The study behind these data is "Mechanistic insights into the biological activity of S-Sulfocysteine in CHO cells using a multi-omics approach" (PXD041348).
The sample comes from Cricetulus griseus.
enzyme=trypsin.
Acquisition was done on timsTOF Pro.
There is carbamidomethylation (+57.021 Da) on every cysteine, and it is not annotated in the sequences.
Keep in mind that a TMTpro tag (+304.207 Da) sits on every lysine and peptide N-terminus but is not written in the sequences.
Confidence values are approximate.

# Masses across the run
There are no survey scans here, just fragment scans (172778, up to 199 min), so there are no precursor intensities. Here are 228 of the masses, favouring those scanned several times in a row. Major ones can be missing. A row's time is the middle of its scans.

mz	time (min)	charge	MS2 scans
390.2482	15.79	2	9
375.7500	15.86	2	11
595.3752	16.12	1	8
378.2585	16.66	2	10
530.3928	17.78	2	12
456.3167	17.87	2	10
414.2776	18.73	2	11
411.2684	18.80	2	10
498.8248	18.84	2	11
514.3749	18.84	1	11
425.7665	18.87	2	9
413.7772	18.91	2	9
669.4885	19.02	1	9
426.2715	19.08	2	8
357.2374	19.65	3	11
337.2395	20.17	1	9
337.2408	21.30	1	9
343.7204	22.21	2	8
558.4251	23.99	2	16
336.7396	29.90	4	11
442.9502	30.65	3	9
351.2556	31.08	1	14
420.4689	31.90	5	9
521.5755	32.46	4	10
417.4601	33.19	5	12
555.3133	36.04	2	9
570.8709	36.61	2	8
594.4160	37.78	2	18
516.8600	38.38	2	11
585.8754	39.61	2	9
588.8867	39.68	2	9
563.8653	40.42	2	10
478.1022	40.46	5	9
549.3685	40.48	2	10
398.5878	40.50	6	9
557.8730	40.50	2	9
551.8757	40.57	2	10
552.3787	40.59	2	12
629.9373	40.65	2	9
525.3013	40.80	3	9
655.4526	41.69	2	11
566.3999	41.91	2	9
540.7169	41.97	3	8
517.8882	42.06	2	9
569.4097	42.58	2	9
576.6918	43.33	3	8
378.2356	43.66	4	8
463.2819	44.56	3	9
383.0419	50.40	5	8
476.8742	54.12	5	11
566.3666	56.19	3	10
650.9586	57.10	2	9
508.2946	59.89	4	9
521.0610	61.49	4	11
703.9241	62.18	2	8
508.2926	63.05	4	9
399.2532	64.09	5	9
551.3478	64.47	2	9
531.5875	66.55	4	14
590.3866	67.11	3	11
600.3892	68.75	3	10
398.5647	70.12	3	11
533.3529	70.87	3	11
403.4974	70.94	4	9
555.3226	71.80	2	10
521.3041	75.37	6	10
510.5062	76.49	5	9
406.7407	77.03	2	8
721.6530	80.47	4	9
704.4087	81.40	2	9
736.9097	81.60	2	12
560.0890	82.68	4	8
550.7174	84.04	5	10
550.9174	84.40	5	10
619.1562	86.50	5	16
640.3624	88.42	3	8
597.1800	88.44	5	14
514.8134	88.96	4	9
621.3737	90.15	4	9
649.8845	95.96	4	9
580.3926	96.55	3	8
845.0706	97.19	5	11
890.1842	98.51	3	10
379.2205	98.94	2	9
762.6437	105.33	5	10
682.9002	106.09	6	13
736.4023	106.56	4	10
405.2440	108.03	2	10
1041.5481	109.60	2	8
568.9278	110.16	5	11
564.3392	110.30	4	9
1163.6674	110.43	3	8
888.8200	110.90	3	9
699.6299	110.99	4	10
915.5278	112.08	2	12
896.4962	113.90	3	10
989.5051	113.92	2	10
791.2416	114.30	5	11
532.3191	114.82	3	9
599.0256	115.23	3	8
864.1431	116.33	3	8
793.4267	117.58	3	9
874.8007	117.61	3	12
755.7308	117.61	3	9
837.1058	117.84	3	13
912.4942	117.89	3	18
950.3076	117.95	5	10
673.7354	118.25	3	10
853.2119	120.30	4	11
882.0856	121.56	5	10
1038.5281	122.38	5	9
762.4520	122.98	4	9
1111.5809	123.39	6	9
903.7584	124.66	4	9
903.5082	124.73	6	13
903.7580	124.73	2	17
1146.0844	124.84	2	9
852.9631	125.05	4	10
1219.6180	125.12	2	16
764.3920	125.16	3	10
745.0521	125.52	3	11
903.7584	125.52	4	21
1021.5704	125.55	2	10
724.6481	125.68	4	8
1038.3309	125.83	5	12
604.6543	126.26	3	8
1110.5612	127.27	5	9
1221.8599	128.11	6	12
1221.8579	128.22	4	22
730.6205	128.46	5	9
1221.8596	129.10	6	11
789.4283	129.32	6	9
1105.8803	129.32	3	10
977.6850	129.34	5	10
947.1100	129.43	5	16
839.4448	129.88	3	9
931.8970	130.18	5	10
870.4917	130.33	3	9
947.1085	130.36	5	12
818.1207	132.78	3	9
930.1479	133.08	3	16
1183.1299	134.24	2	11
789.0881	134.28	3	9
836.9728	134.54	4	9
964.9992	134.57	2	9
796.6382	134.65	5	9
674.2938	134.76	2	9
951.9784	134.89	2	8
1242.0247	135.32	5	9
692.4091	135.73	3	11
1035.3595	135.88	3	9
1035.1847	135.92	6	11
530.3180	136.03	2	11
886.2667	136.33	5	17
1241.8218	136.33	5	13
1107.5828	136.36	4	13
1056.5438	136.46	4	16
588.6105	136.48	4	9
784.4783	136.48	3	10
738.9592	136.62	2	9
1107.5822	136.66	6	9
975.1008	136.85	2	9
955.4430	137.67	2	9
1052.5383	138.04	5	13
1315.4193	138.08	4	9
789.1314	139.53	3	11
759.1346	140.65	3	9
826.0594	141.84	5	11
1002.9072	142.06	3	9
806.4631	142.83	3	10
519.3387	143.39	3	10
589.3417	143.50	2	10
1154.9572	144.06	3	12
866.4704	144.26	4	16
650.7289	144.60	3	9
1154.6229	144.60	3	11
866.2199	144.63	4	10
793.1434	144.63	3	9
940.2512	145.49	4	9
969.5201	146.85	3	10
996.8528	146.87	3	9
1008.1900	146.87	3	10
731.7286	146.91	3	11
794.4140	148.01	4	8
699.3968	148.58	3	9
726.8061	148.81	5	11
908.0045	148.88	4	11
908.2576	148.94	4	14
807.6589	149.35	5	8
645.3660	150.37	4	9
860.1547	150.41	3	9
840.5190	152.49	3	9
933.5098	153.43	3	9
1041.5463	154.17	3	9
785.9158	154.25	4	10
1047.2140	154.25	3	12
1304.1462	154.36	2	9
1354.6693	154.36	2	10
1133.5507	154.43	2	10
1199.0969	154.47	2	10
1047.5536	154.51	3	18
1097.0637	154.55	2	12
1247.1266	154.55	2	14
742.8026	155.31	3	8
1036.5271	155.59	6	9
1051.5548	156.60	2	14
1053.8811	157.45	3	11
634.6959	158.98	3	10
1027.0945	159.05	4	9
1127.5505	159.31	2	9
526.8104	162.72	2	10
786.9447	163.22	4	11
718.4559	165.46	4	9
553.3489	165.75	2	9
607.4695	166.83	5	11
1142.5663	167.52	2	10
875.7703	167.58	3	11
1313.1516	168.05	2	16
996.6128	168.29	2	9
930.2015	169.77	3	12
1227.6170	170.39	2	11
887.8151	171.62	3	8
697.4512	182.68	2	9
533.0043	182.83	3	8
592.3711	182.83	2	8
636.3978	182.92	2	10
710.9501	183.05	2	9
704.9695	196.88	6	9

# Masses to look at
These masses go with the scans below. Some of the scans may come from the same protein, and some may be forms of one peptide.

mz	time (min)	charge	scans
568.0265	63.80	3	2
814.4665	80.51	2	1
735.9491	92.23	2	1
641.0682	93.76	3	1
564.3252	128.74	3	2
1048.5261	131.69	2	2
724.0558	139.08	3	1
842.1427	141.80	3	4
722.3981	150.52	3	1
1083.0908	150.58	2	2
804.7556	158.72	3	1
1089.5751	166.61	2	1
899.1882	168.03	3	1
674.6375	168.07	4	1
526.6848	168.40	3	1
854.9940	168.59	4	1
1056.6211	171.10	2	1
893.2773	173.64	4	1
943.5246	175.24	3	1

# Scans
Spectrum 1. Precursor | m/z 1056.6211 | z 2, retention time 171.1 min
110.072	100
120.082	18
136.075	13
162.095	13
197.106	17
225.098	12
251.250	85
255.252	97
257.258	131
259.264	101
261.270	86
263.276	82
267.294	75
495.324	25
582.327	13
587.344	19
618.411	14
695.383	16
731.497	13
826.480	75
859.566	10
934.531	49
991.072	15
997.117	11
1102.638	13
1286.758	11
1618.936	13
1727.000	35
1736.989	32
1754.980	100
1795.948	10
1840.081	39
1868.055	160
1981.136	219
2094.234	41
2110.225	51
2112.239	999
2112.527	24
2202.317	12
Peak labels: 495.324 y4, 826.480 y7 +PFS, 618.411 b3 +TVL, 731.497 b4 +L, 1102.638 b8, 1286.758 b10 +AL, 1754.980 b14, 1868.055 b15 +L, 934.531 b15(2+), 1981.136 b16 +I, 991.072 b16(2+), 2112.239 precursor, 695.383 PFSHLI internal, 110.072 imm(H), 120.082 imm(F)
Top hit: TVLLQGGEALPFSHLIL, probability 99%

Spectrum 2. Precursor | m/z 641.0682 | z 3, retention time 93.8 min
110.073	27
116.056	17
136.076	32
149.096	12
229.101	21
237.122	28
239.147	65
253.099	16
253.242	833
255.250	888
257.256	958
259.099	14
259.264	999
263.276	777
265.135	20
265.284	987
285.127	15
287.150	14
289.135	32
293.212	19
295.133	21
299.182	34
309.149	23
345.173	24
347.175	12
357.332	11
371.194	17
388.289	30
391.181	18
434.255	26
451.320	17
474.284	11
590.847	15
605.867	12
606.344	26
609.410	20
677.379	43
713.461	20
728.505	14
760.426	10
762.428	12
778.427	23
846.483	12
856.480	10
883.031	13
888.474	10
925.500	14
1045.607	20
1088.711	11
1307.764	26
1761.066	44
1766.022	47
Peak labels: 451.320 y1 +K, 434.255 b1 +E, 606.344 b3 +TA, 677.379 b4 +A, 778.427 b5 +T, 925.500 b6 +F
Top hit: ETAATFLKK, probability 90%

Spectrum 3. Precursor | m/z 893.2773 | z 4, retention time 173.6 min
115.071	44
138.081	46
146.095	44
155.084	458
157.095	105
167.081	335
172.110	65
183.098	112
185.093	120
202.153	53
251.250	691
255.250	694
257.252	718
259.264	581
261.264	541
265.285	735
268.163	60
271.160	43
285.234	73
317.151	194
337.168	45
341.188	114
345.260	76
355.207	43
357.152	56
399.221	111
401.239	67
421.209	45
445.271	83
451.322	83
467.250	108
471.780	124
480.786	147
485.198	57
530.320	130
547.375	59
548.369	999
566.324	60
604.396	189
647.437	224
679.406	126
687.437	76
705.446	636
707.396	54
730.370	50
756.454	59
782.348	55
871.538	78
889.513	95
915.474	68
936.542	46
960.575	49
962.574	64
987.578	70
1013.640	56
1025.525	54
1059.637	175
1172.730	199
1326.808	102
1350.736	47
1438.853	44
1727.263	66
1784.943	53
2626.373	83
Peak labels: 451.322 y1 +K, 548.369 y2 +P, 647.437 y3 +V, 604.396 b3 +TVV, 705.446 b4 +T, 960.575 b7 +PSA, 1059.637 b8 +V, 1172.730 b9 +L, 1326.808 b11 +PG, 687.437 b4-H2O, 871.538 b6-H2O, 268.163 LPG internal
Top hit: TVVTPSAVLPGLAQVISAVSAQQSSNLVPK, probability 90%

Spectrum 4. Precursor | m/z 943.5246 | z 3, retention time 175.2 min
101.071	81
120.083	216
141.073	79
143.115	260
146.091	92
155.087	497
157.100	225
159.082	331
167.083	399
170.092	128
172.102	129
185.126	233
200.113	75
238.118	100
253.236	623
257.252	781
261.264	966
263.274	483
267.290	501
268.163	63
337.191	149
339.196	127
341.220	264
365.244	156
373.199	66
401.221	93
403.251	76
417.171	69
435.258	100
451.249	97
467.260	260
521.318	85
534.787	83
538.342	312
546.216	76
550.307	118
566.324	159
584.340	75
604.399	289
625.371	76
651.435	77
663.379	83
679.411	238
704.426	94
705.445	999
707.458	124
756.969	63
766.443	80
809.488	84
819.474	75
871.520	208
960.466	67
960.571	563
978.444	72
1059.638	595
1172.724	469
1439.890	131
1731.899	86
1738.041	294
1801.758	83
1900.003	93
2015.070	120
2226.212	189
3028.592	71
Compared with scan 3, the neutral mass is about 741.53 Da lighter. Recurring here: scan 3's b3, b4, b7, b8 and b9.
Peak labels: 978.444 y10, 604.399 b3 +TVV, 705.445 b4 +T, 960.571 b7 +PSA, 1059.638 b8 +V, 1172.724 b9 +L, 1439.890 b12 +PGL, 1738.041 b15 +AQV, 417.171 y4-H2O, 546.216 y5-NH3, 871.520 b6-H2O, 341.220 QVI internal, 467.260 PGLAQ internal, 101.071 imm(Q)
Top hit: TVVTPSAVLPGLAQVISAVSAQQSSN, probability 90%

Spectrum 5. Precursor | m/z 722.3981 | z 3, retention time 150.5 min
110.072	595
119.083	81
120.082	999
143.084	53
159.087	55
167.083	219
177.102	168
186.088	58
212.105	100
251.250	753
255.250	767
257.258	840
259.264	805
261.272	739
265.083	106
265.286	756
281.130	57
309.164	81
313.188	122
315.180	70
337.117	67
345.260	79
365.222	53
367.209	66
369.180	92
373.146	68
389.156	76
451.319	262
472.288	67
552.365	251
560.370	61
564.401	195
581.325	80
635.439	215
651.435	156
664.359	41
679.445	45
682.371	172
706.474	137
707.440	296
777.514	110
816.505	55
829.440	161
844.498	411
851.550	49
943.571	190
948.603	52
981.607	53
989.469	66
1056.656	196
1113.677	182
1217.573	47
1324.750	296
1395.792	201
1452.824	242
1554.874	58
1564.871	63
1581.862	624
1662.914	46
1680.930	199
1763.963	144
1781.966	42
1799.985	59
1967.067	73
Peak labels: 451.319 y1 +K, 552.365 y2 +T, 651.435 y3 +V, 851.550 y5 +SL, 948.603 y6 +P, 581.325 b2 +FE, 682.371 b3 +T, 829.440 b4 +F, 989.469 b5 +C, 1217.573 b7 +LD, 664.359 b3-H2O, 120.082 imm(F)
Top hit: FETFCLDPSLVTK, probability 99%

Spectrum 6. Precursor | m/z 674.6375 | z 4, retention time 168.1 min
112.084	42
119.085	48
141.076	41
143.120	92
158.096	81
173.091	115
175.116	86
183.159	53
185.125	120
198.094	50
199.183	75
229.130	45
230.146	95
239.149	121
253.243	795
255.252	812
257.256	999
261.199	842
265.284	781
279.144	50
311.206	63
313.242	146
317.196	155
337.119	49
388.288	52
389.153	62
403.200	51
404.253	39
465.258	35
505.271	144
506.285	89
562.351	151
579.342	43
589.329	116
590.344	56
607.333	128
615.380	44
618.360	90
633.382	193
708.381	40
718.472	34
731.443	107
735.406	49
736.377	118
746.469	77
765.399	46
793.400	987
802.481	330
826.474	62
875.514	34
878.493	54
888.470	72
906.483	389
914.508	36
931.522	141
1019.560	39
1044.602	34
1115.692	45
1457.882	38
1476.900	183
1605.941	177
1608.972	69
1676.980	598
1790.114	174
Peak labels: 175.116 y1 +R, 505.271 y4 +TQT, 618.360 y5 +I, 731.443 y6 +L, 802.481 y7 +A, 931.522 y8 +E, 1044.602 y9 +L, 1476.900 y10 +K, 1605.941 y11 +E, 1676.980 y12 +A, 506.285 b3 +SGG, 607.333 b4 +T, 736.377 b5 +E, 793.400 b6 +G, 906.483 b7 +L, 1019.560 b8 +L, 826.474 b11(2+) +AEK, 589.329 b4-H2O, 888.470 b7-H2O, 579.342 a4, 708.381 a5, 765.399 a6, 878.493 a7, 615.380 AEK-H2O internal, 633.382 AEK internal, 746.469 LAEK internal
Top hit: SGGTEGLLAEKLEALITQTR, probability 99%

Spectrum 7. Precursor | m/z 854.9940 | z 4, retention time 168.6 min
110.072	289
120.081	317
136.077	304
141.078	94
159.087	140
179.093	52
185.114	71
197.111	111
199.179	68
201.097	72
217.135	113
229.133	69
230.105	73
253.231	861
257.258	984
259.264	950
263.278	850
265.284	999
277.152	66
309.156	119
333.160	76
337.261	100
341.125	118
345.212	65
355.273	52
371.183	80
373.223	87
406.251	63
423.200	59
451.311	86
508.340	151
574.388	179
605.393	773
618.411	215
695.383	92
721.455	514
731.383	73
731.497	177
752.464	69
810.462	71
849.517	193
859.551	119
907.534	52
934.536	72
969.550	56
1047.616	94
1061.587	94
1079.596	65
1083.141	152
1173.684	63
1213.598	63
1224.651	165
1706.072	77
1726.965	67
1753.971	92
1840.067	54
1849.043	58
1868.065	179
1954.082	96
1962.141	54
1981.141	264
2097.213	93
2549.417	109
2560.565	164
Compared with scan 1, this peptide measures about 1304.72 Da heavier. Shared peaks include that scan's b3, b4, b15, b15(2+) and b16.
Peak labels: 451.311 y1 +K, 508.340 y2 +G, 605.393 y3 +P, 752.464 y4 +F, 849.517 y5 +P, 618.411 b3 +TVL, 731.497 b4 +L, 859.551 b5 +Q, 1173.684 b9, 1868.065 b15, 934.536 b15(2+), 1981.141 b16 +I, 1047.616 b17(2+) +L, 1083.141 b18(2+) +A, 1840.067 a15, 695.383 PFSHLI internal, 110.072 imm(H), 120.081 imm(F)
Top hit: TVLLQGGEALPFSHLILATGSTGPFPGK, probability 90%

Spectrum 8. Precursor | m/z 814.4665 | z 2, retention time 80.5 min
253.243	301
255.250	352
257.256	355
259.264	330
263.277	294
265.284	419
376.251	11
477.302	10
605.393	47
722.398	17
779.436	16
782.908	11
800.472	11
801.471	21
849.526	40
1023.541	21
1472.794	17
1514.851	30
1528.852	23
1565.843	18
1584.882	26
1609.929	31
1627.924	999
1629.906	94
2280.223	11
Peak labels: 605.393 y3 +PGK, 376.251 b1 +A, 477.302 b2 +T, 722.398 b5 +GST, 1023.541 b8 +GPF, 1627.924 precursor
Top hit: ATGSTGPFPGK, probability 90%

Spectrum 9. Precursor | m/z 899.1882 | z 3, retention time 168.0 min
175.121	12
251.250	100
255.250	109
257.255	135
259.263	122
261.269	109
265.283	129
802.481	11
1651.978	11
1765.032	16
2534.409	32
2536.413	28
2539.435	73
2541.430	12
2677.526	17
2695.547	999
Peak labels: 175.121 y1 +R, 802.481 y7, 1651.978 b11, 1765.032 b12 +L, 2695.547 precursor
Top hit: SGGTEGLLAEKLEALITQTR, probability 60%

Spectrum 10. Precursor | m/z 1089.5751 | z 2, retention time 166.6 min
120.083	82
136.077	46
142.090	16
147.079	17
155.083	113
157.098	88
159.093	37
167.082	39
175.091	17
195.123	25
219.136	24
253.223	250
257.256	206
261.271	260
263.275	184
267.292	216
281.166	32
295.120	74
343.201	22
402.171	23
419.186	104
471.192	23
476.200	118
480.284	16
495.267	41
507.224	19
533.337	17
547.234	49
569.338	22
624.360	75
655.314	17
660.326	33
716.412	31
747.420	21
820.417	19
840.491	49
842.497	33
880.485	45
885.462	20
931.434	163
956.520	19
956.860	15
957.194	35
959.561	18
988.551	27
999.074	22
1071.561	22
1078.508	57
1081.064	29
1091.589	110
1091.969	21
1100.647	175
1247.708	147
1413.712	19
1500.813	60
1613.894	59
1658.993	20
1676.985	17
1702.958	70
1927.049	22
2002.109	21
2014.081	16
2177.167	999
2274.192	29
Peak labels: 476.200 y5, 547.234 y6 +A, 660.326 y7 +L, 931.434 y10 +PSS, 1078.508 y11 +F, 840.491 b5, 1100.647 b7 +FL, 1247.708 b8 +F, 716.412 b10(2+) +PS, 1702.958 b13 +SLA, 880.485 b14(2+) +G, 1500.813 b11-H2O, 1613.894 b12-H2O, 1081.064 precursor-NH3(2+), 120.083 imm(F)
Top hit: HGDLLFLFPSSLAGPSSE, probability 90%

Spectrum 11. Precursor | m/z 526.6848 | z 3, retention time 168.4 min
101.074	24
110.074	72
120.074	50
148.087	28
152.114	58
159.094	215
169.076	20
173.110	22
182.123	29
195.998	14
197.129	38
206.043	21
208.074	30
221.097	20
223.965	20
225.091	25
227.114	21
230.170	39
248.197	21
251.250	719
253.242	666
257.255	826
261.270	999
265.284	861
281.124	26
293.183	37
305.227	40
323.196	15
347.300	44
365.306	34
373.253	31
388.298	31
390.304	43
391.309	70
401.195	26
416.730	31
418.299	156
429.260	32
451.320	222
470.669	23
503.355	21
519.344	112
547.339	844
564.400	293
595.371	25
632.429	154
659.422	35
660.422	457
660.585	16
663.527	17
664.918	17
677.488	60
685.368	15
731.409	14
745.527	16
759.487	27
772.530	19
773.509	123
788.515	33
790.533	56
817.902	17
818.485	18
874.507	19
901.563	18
Peak labels: 451.320 y1 +K, 564.400 y2 +I, 677.488 y3 +I, 418.299 b1 +L, 547.339 b2 +E, 660.422 b3 +I, 773.509 b4 +L, 901.563 b5 +Q, 788.515 y4-NH3, 390.304 a1, 519.344 a2, 632.429 a3
Top hit: LEILQIIK, probability 90%

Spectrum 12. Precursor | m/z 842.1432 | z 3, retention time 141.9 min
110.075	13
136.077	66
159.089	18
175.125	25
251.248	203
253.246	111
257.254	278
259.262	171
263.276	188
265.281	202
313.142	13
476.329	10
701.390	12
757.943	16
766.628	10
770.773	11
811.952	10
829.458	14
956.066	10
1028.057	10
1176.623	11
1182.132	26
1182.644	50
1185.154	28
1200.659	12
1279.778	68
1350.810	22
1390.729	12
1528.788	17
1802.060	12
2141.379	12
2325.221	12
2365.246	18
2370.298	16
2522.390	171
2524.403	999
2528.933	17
Peak labels: 476.329 b3(2+) +TKL, 1279.778 b6 +EAQ, 1350.810 b7 +A, 2524.403 precursor, 136.077 imm(Y)
Top hit: TKLEAQAYTAYLSGMLR, probability 60%

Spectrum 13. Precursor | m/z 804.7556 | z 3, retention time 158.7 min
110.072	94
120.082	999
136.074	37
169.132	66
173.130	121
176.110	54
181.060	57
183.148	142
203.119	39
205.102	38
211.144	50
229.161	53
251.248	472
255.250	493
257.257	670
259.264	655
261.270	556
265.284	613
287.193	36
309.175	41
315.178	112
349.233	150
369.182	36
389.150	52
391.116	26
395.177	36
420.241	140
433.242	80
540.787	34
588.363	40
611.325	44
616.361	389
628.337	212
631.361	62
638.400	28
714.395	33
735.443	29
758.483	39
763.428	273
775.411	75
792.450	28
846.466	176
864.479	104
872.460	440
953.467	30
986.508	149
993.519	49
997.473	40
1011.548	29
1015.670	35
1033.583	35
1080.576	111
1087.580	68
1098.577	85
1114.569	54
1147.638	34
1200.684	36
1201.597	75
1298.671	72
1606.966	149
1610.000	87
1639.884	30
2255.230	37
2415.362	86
Peak labels: 628.337 y5, 775.411 y6 +F, 872.460 y7 +P, 986.508 y8 +N, 1114.569 y9 +Q, 1201.597 y10 +S, 420.241 b1 +D, 616.361 b3 +PV, 763.428 b4 +F, 864.479 b5 +T, 1011.548 b6 +F, 1098.577 b7 +S, 846.466 b5-H2O, 1080.576 b7-H2O, 588.363 a3, 120.082 imm(F)
Top hit: DPVFTFSISQNPFPIENR, probability 99%

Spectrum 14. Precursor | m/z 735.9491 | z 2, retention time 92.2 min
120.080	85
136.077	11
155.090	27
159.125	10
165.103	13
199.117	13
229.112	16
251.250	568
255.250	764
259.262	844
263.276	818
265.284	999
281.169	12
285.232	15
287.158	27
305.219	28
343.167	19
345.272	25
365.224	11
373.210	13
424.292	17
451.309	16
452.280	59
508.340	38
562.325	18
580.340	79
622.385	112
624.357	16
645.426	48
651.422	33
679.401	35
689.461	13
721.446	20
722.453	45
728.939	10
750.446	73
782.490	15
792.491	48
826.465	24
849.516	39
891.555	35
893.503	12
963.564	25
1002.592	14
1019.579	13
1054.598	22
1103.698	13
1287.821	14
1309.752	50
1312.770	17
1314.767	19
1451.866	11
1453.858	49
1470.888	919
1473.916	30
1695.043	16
Peak labels: 508.340 y2 +GK, 622.385 y3 +N, 721.446 y4 +V, 792.491 y5 +A, 891.555 y6 +V, 452.280 b1 +F, 580.340 b2 +Q, 679.401 b3 +V, 750.446 b4 +A, 849.516 b5 +V, 963.564 b6 +N, 1002.592 y7-NH3, 562.325 b2-H2O, 424.292 a1, 651.422 a3, 722.453 a4, 1470.888 precursor, 120.080 imm(F)
Top hit: FQVAVNGK, probability 90%

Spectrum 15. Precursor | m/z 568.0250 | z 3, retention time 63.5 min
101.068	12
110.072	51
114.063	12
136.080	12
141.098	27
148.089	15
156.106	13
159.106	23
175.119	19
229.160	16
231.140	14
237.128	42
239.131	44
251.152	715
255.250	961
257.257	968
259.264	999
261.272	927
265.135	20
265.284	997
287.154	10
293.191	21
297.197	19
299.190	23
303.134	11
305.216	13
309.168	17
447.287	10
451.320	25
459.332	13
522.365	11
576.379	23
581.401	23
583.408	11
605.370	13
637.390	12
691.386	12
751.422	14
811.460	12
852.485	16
Peak labels: 451.320 y1 +K, 637.390 y3 +AD, 751.422 y5 +GG, 852.485 y6 +T, 305.216 intact tag
Top hit: KLTGGADK, probability 90%

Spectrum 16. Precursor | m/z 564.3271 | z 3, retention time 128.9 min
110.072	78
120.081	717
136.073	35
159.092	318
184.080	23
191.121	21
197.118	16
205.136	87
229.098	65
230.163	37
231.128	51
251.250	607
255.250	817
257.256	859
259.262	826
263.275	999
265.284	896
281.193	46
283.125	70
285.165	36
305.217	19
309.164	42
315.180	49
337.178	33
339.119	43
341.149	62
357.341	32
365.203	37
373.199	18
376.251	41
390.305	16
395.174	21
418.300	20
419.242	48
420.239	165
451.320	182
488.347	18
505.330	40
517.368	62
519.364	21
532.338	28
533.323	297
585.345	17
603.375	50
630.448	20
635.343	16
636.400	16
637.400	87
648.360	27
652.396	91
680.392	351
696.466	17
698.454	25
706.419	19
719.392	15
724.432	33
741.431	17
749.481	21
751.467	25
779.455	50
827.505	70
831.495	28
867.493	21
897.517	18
Peak labels: 451.320 y1 +K, 637.400 y2 +W, 724.432 y3 +S, 420.239 b1 +D, 533.323 b2 +L, 680.392 b3 +F, 779.455 b4 +V, 706.419 y3-H2O, 505.330 a2, 652.396 a3, 751.467 a4, 120.081 imm(F), 159.092 imm(W)
Top hit: DLFVSTSWK, probability 99%

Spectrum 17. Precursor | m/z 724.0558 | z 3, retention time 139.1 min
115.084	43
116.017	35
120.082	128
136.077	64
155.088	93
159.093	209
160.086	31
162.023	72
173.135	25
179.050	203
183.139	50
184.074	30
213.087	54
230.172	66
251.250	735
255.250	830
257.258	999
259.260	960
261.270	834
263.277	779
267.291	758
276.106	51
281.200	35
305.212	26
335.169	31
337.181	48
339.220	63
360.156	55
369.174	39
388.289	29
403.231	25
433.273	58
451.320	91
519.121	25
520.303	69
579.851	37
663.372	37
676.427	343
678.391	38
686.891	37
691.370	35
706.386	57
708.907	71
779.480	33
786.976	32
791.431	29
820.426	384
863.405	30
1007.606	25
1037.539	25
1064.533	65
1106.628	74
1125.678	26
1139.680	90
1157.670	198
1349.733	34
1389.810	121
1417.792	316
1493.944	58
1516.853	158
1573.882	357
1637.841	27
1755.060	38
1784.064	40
Peak labels: 451.320 y1 +K, 676.427 y3 +PQ, 1106.628 y7, 433.273 b1 +Q, 520.303 b2 +S, 706.386 b3 +W, 820.426 b4 +N, 1064.533 b6 +PF, 678.391 a3, 120.082 imm(F), 159.093 imm(W), 305.212 intact tag
Top hit: QSWNPFPDFAPQK, probability 90%

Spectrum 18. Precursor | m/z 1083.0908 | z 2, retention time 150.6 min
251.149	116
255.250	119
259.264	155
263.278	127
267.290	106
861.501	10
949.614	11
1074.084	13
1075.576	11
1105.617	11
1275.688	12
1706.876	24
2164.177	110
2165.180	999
Peak labels: 1074.084 precursor-H2O(2+), 2165.180 precursor
Top hit: FETFCLDPSLVTK, probability 60%

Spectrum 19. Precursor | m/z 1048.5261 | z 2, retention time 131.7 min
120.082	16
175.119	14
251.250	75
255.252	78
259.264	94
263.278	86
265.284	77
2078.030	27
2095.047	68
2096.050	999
Peak labels: 175.119 y1 +R, 2096.050 precursor, 120.082 imm(F)
Top hit: EFGFQNNGFSVYINR, probability 60%

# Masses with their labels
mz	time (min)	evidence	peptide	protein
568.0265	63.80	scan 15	KLTGGADK	Nuclear protein localization protein 4 homolog (A0A061I0F3)
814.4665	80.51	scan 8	ATGSTGPFPGK	Aifm2
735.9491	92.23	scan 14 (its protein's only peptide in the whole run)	FQVAVNGK	Lgals8 (rests on one peptide)
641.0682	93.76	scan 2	ETAATFLKK	Nuclear protein localization protein 4 homolog (A0A061I0F3)
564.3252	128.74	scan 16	DLFVSTSWK	Aifm2
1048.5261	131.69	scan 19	EFGFQNNGFSVYINR (uncertain)	Nuclear protein localization protein 4 homolog (A0A061I0F3), if the peptide is right
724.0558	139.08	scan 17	QSWNPFPDFAPQK	Zhx1
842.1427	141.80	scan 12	TKLEAQAYTAYLSGMLR (uncertain)	Srp68, if the peptide is right
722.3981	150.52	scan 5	FETFCLDPSLVTK	Srp68
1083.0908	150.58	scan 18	FETFCLDPSLVTK (uncertain)	Srp68, if the peptide is right
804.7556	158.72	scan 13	DPVFTFSISQNPFPIENR	Nuclear protein localization protein 4 homolog (A0A061I0F3)
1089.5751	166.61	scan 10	HGDLLFLFPSSLAGPSSE	Nuclear protein localization protein 4 homolog (A0A061I0F3)
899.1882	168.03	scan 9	SGGTEGLLAEKLEALITQTR (uncertain)	Srp68, if the peptide is right
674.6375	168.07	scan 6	SGGTEGLLAEKLEALITQTR	Srp68
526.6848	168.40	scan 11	LEILQIIK	Srp68
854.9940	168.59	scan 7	TVLLQGGEALPFSHLILATGSTGPFPGK	Aifm2
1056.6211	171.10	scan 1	TVLLQGGEALPFSHLIL	Aifm2
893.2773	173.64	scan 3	TVVTPSAVLPGLAQVISAVSAQQSSNLVPK	Zhx1
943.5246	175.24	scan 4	TVVTPSAVLPGLAQVISAVSAQQSSN	Zhx1

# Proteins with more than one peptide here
- Scans 1, 7, 8 and 16: 4 peptides of Ferroptosis suppressor protein 1 (Aifm2, A0A9J7F115). These scans cover residues 116-143 and 384-392 of its 399 residues.
- Scans 2, 10, 13 and 15: 4 peptides of Nuclear protein localization protein 4 homolog (H671_7g18341, A0A061I0F3). These scans cover residues 31-39, 78-95, 177-184 and 466-483 of its 615 residues. Scan 19 may belong here too.
- Scans 3, 4 and 17: 3 peptides of Zinc fingers and homeoboxes protein 1 (Zhx1, G3IP36). These scans cover residues 249-278 and 559-571 of its 873 residues.
- Scans 5, 6 and 11: 3 peptides of Signal recognition particle subunit SRP68 (Srp68, A0A9J7GBS4). These scans cover residues 59-66, 266-285 and 556-568 of its 625 residues. Scans 9, 12 and 18 may belong here too.